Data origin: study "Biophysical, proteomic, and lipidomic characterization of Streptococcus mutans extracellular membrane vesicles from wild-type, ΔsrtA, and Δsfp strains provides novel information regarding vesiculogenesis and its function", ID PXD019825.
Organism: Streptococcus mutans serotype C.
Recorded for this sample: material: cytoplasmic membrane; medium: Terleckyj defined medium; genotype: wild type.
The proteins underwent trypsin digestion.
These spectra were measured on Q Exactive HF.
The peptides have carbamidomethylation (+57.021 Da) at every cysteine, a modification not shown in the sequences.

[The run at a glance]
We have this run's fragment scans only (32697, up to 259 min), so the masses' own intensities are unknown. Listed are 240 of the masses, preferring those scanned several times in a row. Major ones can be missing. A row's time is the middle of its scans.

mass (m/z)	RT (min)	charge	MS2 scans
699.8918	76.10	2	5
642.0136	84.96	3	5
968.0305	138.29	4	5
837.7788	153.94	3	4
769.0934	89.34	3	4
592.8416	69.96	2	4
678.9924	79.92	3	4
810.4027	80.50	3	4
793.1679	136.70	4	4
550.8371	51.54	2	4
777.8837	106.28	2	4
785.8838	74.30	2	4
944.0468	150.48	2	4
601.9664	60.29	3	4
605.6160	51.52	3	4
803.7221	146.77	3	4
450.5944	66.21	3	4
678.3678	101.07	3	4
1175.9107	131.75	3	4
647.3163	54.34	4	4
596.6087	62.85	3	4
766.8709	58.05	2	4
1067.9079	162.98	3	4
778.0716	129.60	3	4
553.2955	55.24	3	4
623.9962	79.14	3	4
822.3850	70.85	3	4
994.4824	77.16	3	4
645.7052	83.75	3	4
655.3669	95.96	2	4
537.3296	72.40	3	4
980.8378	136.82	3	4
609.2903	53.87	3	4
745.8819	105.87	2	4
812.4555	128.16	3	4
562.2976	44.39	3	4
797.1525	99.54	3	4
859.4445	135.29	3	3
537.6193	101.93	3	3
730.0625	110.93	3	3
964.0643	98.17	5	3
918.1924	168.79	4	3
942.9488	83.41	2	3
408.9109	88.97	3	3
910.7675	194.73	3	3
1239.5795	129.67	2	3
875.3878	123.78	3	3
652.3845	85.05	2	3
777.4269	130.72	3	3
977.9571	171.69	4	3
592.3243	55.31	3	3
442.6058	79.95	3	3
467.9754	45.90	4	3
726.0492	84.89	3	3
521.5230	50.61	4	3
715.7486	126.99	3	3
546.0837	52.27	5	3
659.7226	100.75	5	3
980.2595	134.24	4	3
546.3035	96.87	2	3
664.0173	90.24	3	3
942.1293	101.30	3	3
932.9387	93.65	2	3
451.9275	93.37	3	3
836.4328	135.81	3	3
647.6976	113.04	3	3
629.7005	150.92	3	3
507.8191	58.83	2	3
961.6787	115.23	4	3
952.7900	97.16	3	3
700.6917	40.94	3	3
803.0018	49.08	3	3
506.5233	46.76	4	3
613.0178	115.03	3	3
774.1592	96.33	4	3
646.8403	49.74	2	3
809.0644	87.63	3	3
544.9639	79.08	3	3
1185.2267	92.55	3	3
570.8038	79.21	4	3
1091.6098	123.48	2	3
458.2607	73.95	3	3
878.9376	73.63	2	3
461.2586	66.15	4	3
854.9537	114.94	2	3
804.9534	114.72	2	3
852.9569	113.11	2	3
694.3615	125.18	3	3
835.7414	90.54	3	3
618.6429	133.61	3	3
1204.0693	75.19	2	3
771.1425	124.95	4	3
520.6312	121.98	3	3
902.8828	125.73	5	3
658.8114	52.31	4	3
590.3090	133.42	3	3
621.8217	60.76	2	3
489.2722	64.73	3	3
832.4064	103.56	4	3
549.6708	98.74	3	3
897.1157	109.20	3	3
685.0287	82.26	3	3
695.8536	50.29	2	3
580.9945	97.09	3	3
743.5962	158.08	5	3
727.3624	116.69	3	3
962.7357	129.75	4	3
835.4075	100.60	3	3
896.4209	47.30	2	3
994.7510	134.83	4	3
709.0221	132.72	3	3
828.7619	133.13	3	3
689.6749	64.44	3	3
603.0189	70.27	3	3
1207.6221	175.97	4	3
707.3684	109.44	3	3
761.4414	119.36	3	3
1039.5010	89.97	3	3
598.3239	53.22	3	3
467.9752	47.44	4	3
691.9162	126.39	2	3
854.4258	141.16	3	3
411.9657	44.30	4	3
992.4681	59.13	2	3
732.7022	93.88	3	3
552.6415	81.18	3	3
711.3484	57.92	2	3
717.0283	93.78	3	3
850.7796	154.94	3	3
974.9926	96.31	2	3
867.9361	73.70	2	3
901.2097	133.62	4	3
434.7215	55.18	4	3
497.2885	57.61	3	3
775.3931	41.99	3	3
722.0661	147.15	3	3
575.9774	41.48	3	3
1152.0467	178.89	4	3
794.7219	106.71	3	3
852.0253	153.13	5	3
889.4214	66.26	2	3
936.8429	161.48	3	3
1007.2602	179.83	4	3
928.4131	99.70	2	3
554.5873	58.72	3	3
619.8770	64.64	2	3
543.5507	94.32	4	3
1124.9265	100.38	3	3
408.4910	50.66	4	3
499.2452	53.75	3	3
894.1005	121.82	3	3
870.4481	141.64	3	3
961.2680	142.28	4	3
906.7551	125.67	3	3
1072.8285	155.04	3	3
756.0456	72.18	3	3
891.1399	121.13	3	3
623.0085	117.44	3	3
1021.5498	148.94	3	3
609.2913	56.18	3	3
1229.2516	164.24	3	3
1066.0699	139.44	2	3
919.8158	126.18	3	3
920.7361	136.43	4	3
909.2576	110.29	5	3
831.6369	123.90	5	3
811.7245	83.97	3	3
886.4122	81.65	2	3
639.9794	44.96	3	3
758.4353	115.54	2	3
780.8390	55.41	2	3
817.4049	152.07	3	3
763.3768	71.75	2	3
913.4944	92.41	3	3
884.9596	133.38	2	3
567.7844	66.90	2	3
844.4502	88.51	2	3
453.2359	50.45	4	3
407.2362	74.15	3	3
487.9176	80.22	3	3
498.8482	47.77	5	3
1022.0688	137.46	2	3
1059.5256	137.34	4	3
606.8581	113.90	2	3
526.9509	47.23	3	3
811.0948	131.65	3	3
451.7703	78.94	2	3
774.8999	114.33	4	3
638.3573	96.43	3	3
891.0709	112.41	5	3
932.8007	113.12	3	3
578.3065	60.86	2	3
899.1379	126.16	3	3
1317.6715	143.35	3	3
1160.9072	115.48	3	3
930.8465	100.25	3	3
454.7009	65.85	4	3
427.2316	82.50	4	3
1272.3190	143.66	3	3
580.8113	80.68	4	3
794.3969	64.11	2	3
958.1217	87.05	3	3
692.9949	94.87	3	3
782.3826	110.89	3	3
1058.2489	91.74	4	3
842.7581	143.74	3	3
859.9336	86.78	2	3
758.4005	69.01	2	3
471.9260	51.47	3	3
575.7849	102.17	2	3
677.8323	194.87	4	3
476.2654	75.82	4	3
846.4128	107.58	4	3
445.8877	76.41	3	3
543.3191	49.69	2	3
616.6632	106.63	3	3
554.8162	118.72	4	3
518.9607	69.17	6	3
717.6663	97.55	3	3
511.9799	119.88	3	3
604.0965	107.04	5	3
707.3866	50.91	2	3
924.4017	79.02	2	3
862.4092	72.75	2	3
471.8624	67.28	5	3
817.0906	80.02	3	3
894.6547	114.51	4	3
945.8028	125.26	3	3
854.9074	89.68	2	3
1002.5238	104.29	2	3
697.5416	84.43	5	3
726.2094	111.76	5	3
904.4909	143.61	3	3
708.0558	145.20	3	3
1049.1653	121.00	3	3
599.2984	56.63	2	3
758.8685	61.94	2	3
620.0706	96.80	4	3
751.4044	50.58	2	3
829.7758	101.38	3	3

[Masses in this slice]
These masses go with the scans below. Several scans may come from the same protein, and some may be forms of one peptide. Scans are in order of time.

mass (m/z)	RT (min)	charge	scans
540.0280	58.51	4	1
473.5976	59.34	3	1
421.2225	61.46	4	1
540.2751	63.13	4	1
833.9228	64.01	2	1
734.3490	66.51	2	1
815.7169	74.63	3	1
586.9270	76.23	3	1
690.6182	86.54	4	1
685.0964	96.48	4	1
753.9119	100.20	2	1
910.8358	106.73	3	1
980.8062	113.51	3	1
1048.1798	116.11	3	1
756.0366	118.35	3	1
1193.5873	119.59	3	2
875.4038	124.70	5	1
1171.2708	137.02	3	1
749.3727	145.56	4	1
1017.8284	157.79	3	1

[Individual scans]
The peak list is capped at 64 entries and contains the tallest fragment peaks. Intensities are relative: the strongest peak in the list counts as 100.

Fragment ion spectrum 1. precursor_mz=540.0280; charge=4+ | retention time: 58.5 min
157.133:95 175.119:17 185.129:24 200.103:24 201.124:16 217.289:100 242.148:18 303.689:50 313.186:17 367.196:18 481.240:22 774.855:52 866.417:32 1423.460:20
Fragment assignments: 367.196 (y3 +GYK), 481.240 (y4 +N), 866.417 (y15 2+), 185.129 (b2 +LA), 313.186 (b3 +Q), 157.133 (a2), 200.103 (int AQ), 242.148 (int QL)
Proposed peptide: LAQLAIEELRHETGDNGYK
Confidence in the match: highly likely
Other candidates: nothing close
From: NH(3)-dependent NAD(+) synthetase (nadE, Q8CWY4)

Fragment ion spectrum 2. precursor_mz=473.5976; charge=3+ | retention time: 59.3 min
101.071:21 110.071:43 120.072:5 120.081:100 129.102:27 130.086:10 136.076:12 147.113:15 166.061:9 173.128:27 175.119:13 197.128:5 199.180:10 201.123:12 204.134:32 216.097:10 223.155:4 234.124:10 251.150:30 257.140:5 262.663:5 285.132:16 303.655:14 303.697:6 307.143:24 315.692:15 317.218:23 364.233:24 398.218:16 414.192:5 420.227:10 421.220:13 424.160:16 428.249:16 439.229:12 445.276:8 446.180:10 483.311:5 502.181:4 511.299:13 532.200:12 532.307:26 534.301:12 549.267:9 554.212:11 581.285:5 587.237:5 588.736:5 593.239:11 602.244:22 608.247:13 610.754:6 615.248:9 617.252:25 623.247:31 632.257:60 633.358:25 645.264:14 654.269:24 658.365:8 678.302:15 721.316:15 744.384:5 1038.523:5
Fragment assignments: 147.113 (y1 +K), 204.134 (y2 +G), 317.218 (y3 +L), 445.276 (y4 +Q), 532.307 (y5 +S), 633.358 (y6 +T), 364.233 (b3 +ILH), 511.299 (b4 +F), 658.365 (b5 +F), 129.102 (y1-H2O), 130.086 (y1-NH3), 428.249 (y4-NH3), 744.384 (y7-NH3), 1038.523 (y9-NH3), 199.180 (a2), 483.311 (a4), 398.218 (int LHF), 101.071 (immonium Q), 110.071 (immonium H), 120.081 (immonium F)
Proposed peptide: ILHFFQTSQLGK
Confidence in the match: highly likely
Other candidates: nothing close
From: ATP-dependent helicase/nuclease subunit A (addA, Q8DT76)
Likely also present: SLHTLFGDELCK [z=3] - 201.123 (b2), 307.143 (y2), 420.227 (y3), 439.229 (b4), 549.267 (y4), 721.316 (y6)

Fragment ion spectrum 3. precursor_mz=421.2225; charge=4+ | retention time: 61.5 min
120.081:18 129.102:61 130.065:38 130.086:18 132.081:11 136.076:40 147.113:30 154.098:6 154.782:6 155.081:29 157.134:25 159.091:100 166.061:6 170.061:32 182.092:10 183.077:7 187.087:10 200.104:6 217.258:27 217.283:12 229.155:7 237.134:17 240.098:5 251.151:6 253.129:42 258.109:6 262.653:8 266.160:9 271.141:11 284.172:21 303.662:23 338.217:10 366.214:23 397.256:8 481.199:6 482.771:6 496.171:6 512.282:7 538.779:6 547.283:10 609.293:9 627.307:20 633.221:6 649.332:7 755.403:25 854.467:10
Fragment assignments: none
Proposed peptide: not identified
Seems to contain ions of: QAALWEQVKDDLHK [z=4] - 147.113 (y1), 200.104 (b2), 271.141 (b3), 284.172 (y2), 397.256 (y3), 512.282 (y4), 627.307 (y5), 755.403 (y6)

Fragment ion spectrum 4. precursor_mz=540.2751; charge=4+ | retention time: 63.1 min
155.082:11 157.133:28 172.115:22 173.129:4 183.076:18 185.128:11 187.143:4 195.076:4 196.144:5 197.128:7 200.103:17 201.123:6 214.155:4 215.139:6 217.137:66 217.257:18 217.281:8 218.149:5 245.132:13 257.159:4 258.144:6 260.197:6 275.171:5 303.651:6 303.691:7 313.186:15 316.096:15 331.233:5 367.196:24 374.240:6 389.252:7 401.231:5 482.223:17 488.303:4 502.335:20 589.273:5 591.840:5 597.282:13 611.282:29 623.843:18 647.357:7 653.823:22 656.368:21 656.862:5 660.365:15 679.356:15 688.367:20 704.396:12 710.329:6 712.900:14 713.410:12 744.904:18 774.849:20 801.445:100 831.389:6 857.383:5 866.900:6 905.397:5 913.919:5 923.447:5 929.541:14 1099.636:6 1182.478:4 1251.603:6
Relative to scan 1, the neutral mass is about 0.99 Da heavier. Shared peaks include that scan's b2, b3 and y3. Moved by the same mass, divided by the ion's charge: scan 1's y4 to 482.223, y15 2+ to 866.900.
Fragment assignments: 367.196 (y3 +GYK), 482.223 (y4 +N[Deamidated]), 710.329 (y12 2+), 774.849 (y13 2+ +E), 831.389 (y14 2+ +I), 866.900 (y15 2+ +A), 923.447 (y16 2+ +L), 185.128 (b2 +LA), 313.186 (b3 +Q), 157.133 (a2)
Proposed peptide: LAQLAIEELRHETGDN[Deamidated]GYK
Confidence in the match: almost certain
Other candidates: nothing close
From: NH(3)-dependent NAD(+) synthetase (nadE, Q8CWY4)

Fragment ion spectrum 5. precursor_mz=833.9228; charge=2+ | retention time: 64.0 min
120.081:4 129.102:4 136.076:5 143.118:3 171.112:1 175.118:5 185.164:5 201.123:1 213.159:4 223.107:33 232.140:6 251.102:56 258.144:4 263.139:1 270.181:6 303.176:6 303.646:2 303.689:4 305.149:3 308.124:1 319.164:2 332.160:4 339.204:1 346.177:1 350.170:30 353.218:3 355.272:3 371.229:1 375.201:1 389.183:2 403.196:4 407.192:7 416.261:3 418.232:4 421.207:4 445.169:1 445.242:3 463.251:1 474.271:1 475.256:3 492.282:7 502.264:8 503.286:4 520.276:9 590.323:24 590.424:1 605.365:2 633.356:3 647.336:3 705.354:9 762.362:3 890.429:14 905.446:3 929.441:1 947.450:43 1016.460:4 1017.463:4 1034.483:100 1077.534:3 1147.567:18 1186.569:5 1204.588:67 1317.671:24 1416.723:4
Fragment assignments: 175.118 (y1 +R), 232.140 (y2 +G), 303.176 (y3 +A), 416.261 (y4 +L), 590.323 (y6 +SS), 705.354 (y7 +D), 890.429 (y9 +GQ), 947.450 (y10 +G), 1034.483 (y11 +S), 1147.567 (y12 +I), 1204.588 (y13 +G), 1317.671 (y14 +L), 251.102 (b2 +SY), 350.170 (b3 +V), 463.251 (b4 +L), 520.276 (b5 +G), 633.356 (b6 +I), 929.441 (y10-H2O), 1017.463 (y11-NH3), 1186.569 (y13-H2O), 332.160 (b3-H2O), 445.242 (b4-H2O), 502.264 (b5-H2O), 223.107 (a2), 492.282 (a5), 605.365 (a6), 143.118 (int LG-CO), 171.112 (int LG), 185.164 (int VL-CO), 201.123 (int IS), 213.159 (int VL), 258.144 (int GIS), 263.139 (int YV), 270.181 (int VLG), 371.229 (int LGIS), 136.076 (immonium Y)
Proposed peptide: SYVLGISGGQDSSLAGR
Confidence in the match: almost certain
Other candidates: nothing close
From: NH(3)-dependent NAD(+) synthetase (nadE, Q8CWY4)

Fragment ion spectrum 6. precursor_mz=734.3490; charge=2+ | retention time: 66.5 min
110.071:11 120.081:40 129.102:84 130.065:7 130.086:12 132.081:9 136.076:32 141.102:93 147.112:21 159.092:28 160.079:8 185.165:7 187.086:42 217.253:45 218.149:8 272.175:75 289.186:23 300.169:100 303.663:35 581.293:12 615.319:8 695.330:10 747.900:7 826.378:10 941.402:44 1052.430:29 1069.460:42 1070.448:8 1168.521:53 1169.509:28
Fragment assignments: 147.112 (y1 +K), 218.149 (y2 +A), 289.186 (y3 +A), 581.293 (y5 +YE), 695.330 (y6 +N), 826.378 (y7 +M), 941.402 (y8 +D), 1069.460 (y9 +Q), 1168.521 (y10 +V), 300.169 (b2 +LW), 129.102 (y1-H2O), 130.086 (y1-NH3), 1052.430 (y9-NH3), 272.175 (a2), 136.076 (immonium Y), 159.092 (immonium W)
Proposed peptide: LWVQDMNYEAAK
Confidence in the match: almost certain
Other candidates: nothing close
From: Oxidoreductase, aldo/keto reductase family (SMU_679, Q8DV37)

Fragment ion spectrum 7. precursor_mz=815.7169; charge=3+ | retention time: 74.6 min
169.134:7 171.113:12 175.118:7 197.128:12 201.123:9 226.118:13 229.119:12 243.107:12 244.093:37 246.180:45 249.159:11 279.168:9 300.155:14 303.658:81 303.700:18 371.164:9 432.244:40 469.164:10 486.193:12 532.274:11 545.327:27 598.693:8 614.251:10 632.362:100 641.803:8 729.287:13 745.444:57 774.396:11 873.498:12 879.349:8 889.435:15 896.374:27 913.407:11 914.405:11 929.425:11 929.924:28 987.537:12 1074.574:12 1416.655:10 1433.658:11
Fragment assignments: 246.180 (y2 +VK), 432.244 (y4 +GE), 545.327 (y5 +L), 632.362 (y6 +S), 745.444 (y7 +I), 873.498 (y8 +Q), 987.537 (y9 +N), 1074.574 (y10 +S), 1433.658 (y13 +EDD), 244.093 (b2 +DQ), 486.193 (b4 +QN), 614.251 (b5 +Q), 729.287 (b6 +D), 913.407 (b8 +LA), 1416.655 (y13-NH3), 469.164 (b4-NH3), 896.374 (b8-NH3), 171.113 (int AV), 201.123 (int IS), 229.119 (int DL), 243.107 (int QN), 300.155 (int DLA), 371.164 (int QQN), 914.405 (b8 isotope)
Proposed peptide: DQQNQDLAVEDDSNQISLGEVK
Confidence in the match: almost certain
Other candidates: nothing close
From: ATP-dependent helicase/nuclease subunit A (addA, Q8DT76)

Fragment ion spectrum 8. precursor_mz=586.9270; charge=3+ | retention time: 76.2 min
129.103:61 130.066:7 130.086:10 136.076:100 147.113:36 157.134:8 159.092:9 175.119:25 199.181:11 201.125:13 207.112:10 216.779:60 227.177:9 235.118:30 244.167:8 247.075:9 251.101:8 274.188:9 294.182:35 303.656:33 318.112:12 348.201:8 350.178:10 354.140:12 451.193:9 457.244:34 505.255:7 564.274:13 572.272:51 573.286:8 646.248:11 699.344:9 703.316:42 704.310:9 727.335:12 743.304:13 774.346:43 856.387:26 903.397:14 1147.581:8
Fragment assignments: 147.113 (y1 +K), 294.182 (y2 +F), 457.244 (y3 +Y), 572.272 (y4 +D), 703.316 (y5 +M), 774.346 (y6 +A), 903.397 (y7 +E), 348.201 (b3 +LPH), 564.274 (b5 +TD), 727.335 (b6 +Y), 856.387 (b7 +E), 129.103 (y1-H2O), 130.086 (y1-NH3), 699.344 (a6), 235.118 (int PH), 247.075 (int MD), 318.112 (int AMD), 354.140 (int HTD), 451.193 (int PHTD), 743.304 (int PHTDYE), 136.076 (immonium Y)
Proposed peptide: LPHTDYEEAMDYFK
Confidence in the match: almost certain
Other candidates: nothing close
From: DUF1700 domain-containing protein (IGS65_000255, A0AAX1K2G3)

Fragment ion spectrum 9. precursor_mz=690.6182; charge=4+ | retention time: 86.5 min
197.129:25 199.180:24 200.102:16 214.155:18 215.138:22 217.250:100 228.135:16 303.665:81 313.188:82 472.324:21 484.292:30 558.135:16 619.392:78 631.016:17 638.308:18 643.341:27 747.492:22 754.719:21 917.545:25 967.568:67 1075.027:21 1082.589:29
Fragment assignments: 472.324 (y4), 619.392 (y5 +F), 747.492 (y6 +K), 967.568 (y8 +GY), 484.292 (y8 2+), 1082.589 (y9 +N[Deamidated]), 1075.027 (y18 2+), 754.719 (y19 3+ +I), 313.188 (b3 +LAQ), 200.102 (int AQ)
Proposed peptide: LAQLAIEELRHETGDN[Deamidated]GYKFIAIR at M+1
Confidence in the match: highly likely
Other candidates: nothing close
From: NH(3)-dependent NAD(+) synthetase (nadE, Q8CWY4)

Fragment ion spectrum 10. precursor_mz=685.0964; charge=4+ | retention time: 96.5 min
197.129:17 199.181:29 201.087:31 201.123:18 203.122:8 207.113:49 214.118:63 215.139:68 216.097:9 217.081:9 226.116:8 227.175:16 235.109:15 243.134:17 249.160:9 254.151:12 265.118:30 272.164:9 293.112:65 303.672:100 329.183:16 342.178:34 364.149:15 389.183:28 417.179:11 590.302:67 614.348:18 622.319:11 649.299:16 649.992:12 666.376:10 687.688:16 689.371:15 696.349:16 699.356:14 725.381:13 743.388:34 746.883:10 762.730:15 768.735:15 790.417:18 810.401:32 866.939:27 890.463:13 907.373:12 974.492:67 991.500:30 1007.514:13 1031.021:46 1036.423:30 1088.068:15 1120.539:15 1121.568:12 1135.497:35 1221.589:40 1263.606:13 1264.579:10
Fragment assignments: 649.299 (y6), 907.373 (y8 +EE), 1036.423 (y9 +E), 1135.497 (y10 +V), 1263.606 (y11 +K), 696.349 (y12 2+ +K), 810.401 (y14 2+ +LD), 866.939 (y15 2+ +L), 974.492 (y17 2+ +SQ), 649.992 (y17 3+), 1031.021 (y18 2+ +L), 687.688 (y18 3+), 725.381 (y19 3+ +I), 201.087 (b2 +EA), 417.179 (b4-H2O), 329.183 (int LSQ), 364.149 (int AYE)
Proposed peptide: EAAYEILSQLLDKKVEEECGPSTK
Confidence in the match: almost certain
Other candidates: nothing close
From: DUF1700 domain-containing protein (IGS65_000255, A0AAX1K2G3)

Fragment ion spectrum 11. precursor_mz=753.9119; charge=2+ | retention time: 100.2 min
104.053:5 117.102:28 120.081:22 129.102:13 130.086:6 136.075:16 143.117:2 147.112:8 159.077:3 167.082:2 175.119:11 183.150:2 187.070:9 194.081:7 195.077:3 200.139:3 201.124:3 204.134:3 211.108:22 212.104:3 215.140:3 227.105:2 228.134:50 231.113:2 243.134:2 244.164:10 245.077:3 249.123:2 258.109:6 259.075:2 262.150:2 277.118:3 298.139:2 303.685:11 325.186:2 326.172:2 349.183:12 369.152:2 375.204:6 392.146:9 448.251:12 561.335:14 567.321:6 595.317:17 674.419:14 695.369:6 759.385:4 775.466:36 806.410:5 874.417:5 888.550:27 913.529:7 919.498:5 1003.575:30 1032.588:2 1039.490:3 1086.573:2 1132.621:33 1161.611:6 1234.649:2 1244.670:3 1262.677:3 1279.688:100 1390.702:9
Fragment assignments: 175.119 (y1 +R), 262.150 (y2 +S), 349.183 (y3 +S), 448.251 (y4 +V), 561.335 (y5 +L), 674.419 (y6 +L), 775.466 (y7 +T), 888.550 (y8 +I), 1003.575 (y9 +D), 1132.621 (y10 +E), 1279.688 (y11 +F), 228.134 (b2 +VQ), 375.204 (b3 +F), 695.369 (y12-H2O 2+), 211.108 (b2-NH3), 200.139 (a2), 215.140 (int IT), 245.077 (int ED), 249.123 (int FE-CO), 277.118 (int FE), 392.146 (int FED), 120.081 (immonium F)
Proposed peptide: VQFEDITLLVSSR
Confidence in the match: almost certain
Other candidates: nothing close
From: ATP-dependent helicase/nuclease subunit A (addA, Q8DT76)

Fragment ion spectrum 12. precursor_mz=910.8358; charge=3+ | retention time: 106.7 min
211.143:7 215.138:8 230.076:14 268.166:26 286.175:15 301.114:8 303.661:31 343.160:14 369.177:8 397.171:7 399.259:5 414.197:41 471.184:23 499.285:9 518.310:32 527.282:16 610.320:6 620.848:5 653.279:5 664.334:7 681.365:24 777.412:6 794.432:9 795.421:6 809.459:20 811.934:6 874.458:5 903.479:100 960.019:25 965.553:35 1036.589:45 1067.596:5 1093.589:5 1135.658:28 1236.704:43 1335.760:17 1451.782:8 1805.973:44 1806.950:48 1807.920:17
Fragment assignments: 518.310 (y4), 681.365 (y5 +Y), 809.459 (y6 +K), 965.553 (y8 +GV), 1036.589 (y9 +A), 1135.658 (y10 +V), 1236.704 (y11 +T), 1335.760 (y12 +V), 903.479 (y17 2+), 960.019 (y18 2+ +I), 414.197 (b4), 527.282 (b5 +I), 664.334 (y5-NH3), 1093.589 (y21-H2O 2+), 397.171 (b4-NH3), 794.432 (b8-H2O), 795.421 (b8-NH3), 499.285 (a5), 211.143 (int IP), 215.138 (int TL), 230.076 (int ND), 268.166 (int IAT-H2O), 286.175 (int IAT), 301.114 (int AND), 343.160 (int NDI), 399.259 (int IATL), 471.184 (int PSGND)
Proposed peptide: LANDIATLIPSGNDVTVAGVKYPVFR
Confidence in the match: highly likely
Other candidates: nothing close
From: ATP-dependent helicase/nuclease subunit A (addA, Q8DT76)

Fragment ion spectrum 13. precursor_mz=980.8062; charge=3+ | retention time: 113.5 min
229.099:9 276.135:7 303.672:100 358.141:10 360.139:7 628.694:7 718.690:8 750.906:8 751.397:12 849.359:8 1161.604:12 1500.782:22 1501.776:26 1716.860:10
Fragment assignments: 1501.776 (y13), 751.397 (y13 2+), 229.099 (b2 +MP), 360.139 (b3 +M), 849.359 (b8), 358.141 (int PME)
Proposed peptide: MPMEGFGVFQVTDPEICKESVLN[Deamidated]AIK
Confidence in the match: about even
Other candidates: MPMEGFGVFQ[Deamidated]VTDPEICKESVLNAIK - less likely; MPMEGFGVFQVTDPEICKESVLNAIK at M+1 - less likely
From: Oxidoreductase, aldo/keto reductase family (SMU_679, Q8DV37), if the peptide is right

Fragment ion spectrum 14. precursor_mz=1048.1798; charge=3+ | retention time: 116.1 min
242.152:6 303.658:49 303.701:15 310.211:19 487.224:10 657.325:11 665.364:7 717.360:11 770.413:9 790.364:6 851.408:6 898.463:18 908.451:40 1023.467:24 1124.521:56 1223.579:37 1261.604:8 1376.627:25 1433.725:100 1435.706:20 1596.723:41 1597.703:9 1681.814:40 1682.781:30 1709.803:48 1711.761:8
Fragment assignments: 665.364 (y5), 851.408 (y7 +GE), 908.451 (y8 +G), 1023.467 (y9 +D), 1124.521 (y10 +T), 1223.579 (y11 +V), 1433.725 (y13 +PL), 717.360 (y13 2+), 487.224 (b4), 657.325 (b6 +GI), 770.413 (b7 +L), 898.463 (b8 +Q), 1261.604 (b11 +TFD), 1376.627 (b12 +D), 1596.723 (b14 +YG), 1709.803 (b15 +I), 790.364 (b14-NH3 2+), 1681.814 (a15), 310.211 (int PLV)
Proposed peptide: TRNDGILQTFDDYGIPLVTDGGEQNYLK
Confidence in the match: highly likely
Other candidates: nothing close
From: ATP-dependent helicase/nuclease subunit A (addA, Q8DT76)

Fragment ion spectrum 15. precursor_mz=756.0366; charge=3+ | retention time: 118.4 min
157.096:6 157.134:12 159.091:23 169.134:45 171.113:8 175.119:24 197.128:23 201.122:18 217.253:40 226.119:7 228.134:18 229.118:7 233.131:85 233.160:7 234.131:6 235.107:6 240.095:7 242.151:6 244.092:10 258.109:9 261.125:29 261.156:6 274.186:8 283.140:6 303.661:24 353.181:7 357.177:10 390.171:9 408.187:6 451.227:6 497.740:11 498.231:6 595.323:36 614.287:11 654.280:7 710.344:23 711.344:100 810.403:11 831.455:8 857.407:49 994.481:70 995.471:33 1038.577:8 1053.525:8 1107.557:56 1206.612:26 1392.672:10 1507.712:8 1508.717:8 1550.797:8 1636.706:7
Fragment assignments: 175.119 (y1 +R), 595.323 (y5), 710.344 (y6 +D), 857.407 (y7 +F), 994.481 (y8 +H), 497.740 (y8 2+), 1107.557 (y9 +L), 1206.612 (y10 +V), 1507.712 (y12 +DW), 261.125 (b2 +M[Oxidation]I), 390.171 (b3 +E), 197.128 (b2-CH4SO), 614.287 (b5-NH3), 1392.672 (b11-NH3), 233.131 (a2), 201.122 (int SL), 240.095 (int EQ-H2O), 242.151 (int QL), 244.092 (int QD), 258.109 (int EQ), 357.177 (int LQD), 159.091 (immonium W), 1508.717 (y12 isotope)
Proposed peptide: M[Oxidation]IEQLQDWVLHFDSLYGR
Confidence in the match: almost certain
Other candidates: nothing close
From: ATP-dependent helicase/nuclease subunit A (addA, Q8DT76)

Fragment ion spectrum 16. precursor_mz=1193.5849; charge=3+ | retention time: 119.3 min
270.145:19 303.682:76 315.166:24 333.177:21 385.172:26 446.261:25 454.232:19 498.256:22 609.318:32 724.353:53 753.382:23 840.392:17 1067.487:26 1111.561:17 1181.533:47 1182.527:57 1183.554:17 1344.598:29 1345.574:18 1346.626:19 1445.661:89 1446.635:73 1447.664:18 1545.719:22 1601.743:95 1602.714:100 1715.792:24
Fragment assignments: 333.177 (y3 +EGK), 446.261 (y4 +L), 609.318 (y5 +Y), 724.353 (y6 +D), 1067.487 (y9 +DID), 1182.527 (y10 +N[Deamidated]), 1345.574 (y11 +Y), 1446.635 (y12 +T), 1545.719 (y13 +V), 1602.714 (y14 +G), 1715.792 (y15 +L), 498.256 (b5), 1111.561 (b10), 315.166 (y3-H2O), 270.145 (int PTA), 385.172 (int PTAD), 454.232 (int PGIAD)
Proposed peptide: IPTADLEENKPGIADEVALGVTYN[Deamidated]DIDDYLEGK
Confidence in the match: about even
Other candidates: IPTADLEENKPGIADEVALGVTYNDIDDYLEGK at M+1 - less likely
From: NH(3)-dependent NAD(+) synthetase (nadE, Q8CWY4), if the peptide is right

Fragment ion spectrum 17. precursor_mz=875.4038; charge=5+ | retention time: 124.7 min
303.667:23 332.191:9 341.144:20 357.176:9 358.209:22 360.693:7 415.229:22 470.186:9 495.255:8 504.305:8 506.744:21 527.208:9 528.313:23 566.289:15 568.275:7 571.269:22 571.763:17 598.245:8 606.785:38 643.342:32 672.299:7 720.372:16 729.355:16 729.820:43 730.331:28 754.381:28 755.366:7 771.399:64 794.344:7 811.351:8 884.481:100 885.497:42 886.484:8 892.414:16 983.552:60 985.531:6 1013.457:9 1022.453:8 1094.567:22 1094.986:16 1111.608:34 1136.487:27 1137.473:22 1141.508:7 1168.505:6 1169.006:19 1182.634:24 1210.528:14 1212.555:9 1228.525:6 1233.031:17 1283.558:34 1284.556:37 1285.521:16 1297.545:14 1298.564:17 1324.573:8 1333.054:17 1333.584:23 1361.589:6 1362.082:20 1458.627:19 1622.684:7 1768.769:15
Fragment assignments: 358.209 (y3 +NPK), 415.229 (y4 +G), 528.313 (y5 +L), 643.342 (y6 +D), 771.399 (y7 +Q), 884.481 (y8 +I), 983.552 (y9 +V), 1111.608 (y10 +Q), 1182.634 (y11 +A), 504.305 (b4), 720.372 (b6 +TD), 360.693 (b6 2+), 506.744 (b8 2+ +YE), 1141.508 (b9 +E), 571.269 (b9 2+), 1212.555 (b10 +A), 606.785 (b10 2+), 672.299 (b11 2+ +M), 1458.627 (b12 +D), 729.820 (b12 2+), 811.351 (b13 2+ +Y), 1768.769 (b14 +F), 1013.457 (b16 2+ +KE), 1094.986 (b17 2+ +Y), 730.331 (b17 3+), 1168.505 (b18 2+ +F), 1233.031 (b19 2+ +E), 1297.545 (b20 2+ +E), 1361.589 (b22 2+ +AG), 754.381 (y7-NH3), 1094.567 (y10-NH3), 1324.573 (b21-NH3 2+), 1622.684 (b27-H2O 2+), 341.144 (int PEN), 357.176 (int IQD), 470.186 (int PENE), 568.275 (int YFKE)
Proposed peptide: RLPHTDYEEAMDYFKEYFEEAGPENEAQVIQDLGNPK
Confidence in the match: almost certain
Other candidates: nothing close
From: DUF1700 domain-containing protein (IGS65_000255, A0AAX1K2G3)
Likely also present: MYESSPVAFDTIFDEYYAYGQK [z=3] - 332.191 (y3), 495.255 (y4), 566.289 (y5), 729.355 (y6), 892.414 (y7), 1136.487 (y9), 1228.525 (b11), 1283.558 (y10)

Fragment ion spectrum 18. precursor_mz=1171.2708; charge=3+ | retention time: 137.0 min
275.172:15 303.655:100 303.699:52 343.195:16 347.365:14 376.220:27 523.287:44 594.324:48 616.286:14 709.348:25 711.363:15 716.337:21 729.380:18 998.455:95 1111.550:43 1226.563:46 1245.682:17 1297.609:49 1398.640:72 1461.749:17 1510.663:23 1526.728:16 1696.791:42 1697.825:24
Fragment assignments: 275.172 (y2 +QK), 376.220 (y3 +T), 523.287 (y4 +F), 594.324 (y5 +A), 709.348 (y6 +D), 998.455 (y9 +GTM), 1111.550 (y10 +I), 1226.563 (y11 +D), 1297.609 (y12 +A), 1398.640 (y13 +T), 1526.728 (y14 +Q), 1696.791 (y16 +GL), 616.286 (b6), 729.380 (b7 +L), 1245.682 (b11), 1461.749 (b13 +SE), 711.363 (b7-H2O), 343.195 (int LQT)
Proposed peptide: LTNDTALKQFLSEQLLGLQTADIGTMDAFTQK
Confidence in the match: almost certain
Other candidates: nothing close
From: ATP-dependent helicase/nuclease subunit A (addA, Q8DT76)

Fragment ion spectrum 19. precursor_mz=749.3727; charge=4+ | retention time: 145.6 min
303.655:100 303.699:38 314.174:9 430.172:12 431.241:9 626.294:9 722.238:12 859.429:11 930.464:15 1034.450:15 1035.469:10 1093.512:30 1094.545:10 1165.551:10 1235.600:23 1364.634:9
Fragment assignments: 431.241 (y3 +HFK), 859.429 (y7), 930.464 (y8 +A), 1093.512 (y9 +Y), 1235.600 (y11 +AA), 1364.634 (y12 +E), 430.172 (b3 +EHY), 1034.450 (b8), 626.294 (b5-H2O)
Proposed peptide: EHYLTFQDWLLAIEAAYAADELHFK
Confidence in the match: highly likely
Other candidates: nothing close
From: ATP-dependent helicase/nuclease subunit A (addA, Q8DT76)

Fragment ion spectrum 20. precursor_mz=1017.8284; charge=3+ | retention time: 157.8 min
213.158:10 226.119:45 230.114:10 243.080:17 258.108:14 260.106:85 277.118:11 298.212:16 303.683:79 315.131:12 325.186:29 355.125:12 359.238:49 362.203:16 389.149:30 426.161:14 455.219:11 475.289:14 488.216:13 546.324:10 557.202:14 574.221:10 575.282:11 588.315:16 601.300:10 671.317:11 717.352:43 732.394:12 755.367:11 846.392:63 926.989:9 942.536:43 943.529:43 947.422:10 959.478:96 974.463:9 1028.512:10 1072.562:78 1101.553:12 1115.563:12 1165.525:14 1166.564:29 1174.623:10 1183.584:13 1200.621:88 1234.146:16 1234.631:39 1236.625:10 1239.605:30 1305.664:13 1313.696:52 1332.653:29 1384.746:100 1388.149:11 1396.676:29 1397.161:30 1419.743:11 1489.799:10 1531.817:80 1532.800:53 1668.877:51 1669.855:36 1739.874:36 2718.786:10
Fragment assignments: 359.238 (y3 +AIR), 588.315 (y5 +ND), 717.352 (y6 +E), 846.392 (y7 +E), 959.478 (y8 +L), 1072.562 (y9 +I), 1200.621 (y10 +Q), 1313.696 (y11 +I), 1384.746 (y12 +A), 1531.817 (y13 +F), 1668.877 (y14 +H), 1739.874 (y15 +A), 926.989 (y16 2+ +I), 1101.553 (y19 2+ +FSD), 1239.605 (y21 2+ +FE), 1396.676 (y24 2+ +ENA), 260.106 (b2 +MQ), 389.149 (b3 +E), 574.221 (b5 +NA), 1183.584 (y10-NH3), 1388.149 (y24-NH3 2+), 243.080 (b2-NH3), 557.202 (b5-NH3), 230.114 (int QE-CO), 258.108 (int QE), 277.118 (int FE), 315.131 (int ENA)
Proposed peptide: MQENAFEFSDIAHFAIQILEENDAIR
Confidence in the match: highly likely
Other candidates: nothing close
From: ATP-dependent helicase/nuclease subunit A (addA, Q8DT76)

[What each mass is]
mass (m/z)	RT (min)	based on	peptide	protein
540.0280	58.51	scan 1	LAQLAIEELRHETGDNGYK	nadE
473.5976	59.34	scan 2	ILHFFQTSQLGK	addA
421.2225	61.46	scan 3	no label	-
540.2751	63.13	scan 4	LAQLAIEELRHETGDN[Deamidated]GYK	nadE
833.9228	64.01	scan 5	SYVLGISGGQDSSLAGR	nadE
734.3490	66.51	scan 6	LWVQDMNYEAAK	Oxidoreductase, aldo/keto reductase family (Q8DV37)
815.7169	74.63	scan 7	DQQNQDLAVEDDSNQISLGEVK	addA
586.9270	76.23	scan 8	LPHTDYEEAMDYFK	DUF1700 domain-containing protein (A0AAX1K2G3)
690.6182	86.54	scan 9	LAQLAIEELRHETGDN[Deamidated]GYKFIAIR at M+1	nadE
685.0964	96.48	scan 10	EAAYEILSQLLDKKVEEECGPSTK	DUF1700 domain-containing protein (A0AAX1K2G3)
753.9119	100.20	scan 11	VQFEDITLLVSSR	addA
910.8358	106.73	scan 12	LANDIATLIPSGNDVTVAGVKYPVFR	addA
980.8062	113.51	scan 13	MPMEGFGVFQVTDPEICKESVLN[Deamidated]AIK (only a guess)	Oxidoreductase, aldo/keto reductase family (Q8DV37), if the peptide is right
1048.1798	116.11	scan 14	TRNDGILQTFDDYGIPLVTDGGEQNYLK	addA
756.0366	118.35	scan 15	M[Oxidation]IEQLQDWVLHFDSLYGR	addA
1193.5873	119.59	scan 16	IPTADLEENKPGIADEVALGVTYN[Deamidated]DIDDYLEGK (uncertain)	nadE, if the peptide is right
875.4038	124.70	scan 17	RLPHTDYEEAMDYFKEYFEEAGPENEAQVIQDLGNPK	DUF1700 domain-containing protein (A0AAX1K2G3)
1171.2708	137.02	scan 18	LTNDTALKQFLSEQLLGLQTADIGTMDAFTQK	addA
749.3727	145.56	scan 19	EHYLTFQDWLLAIEAAYAADELHFK	addA
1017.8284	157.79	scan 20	MQENAFEFSDIAHFAIQILEENDAIR	addA

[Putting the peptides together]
- Scans 1, 4, 5 and 9: 3 peptides of NH(3)-dependent NAD(+) synthetase (nadE, Q8CWY4). These scans cover residues 42-82 of its 274 residues. Scan 16 may belong here too.
- Scans 2, 7, 11, 12, 14, 15, 18, 19 and 20: 9 peptides of ATP-dependent helicase/nuclease subunit A (addA, Q8DT76). These scans cover residues 101-132, 282-299, 305-330, 375-400, 537-558, 573-613, 921-945 and 1100-1111 of its 1212 residues.
- Scans 8, 10 and 17: 3 peptides of DUF1700 domain-containing protein (IGS65_000255, A0AAX1K2G3). These scans cover residues 16-76 of its 198 residues.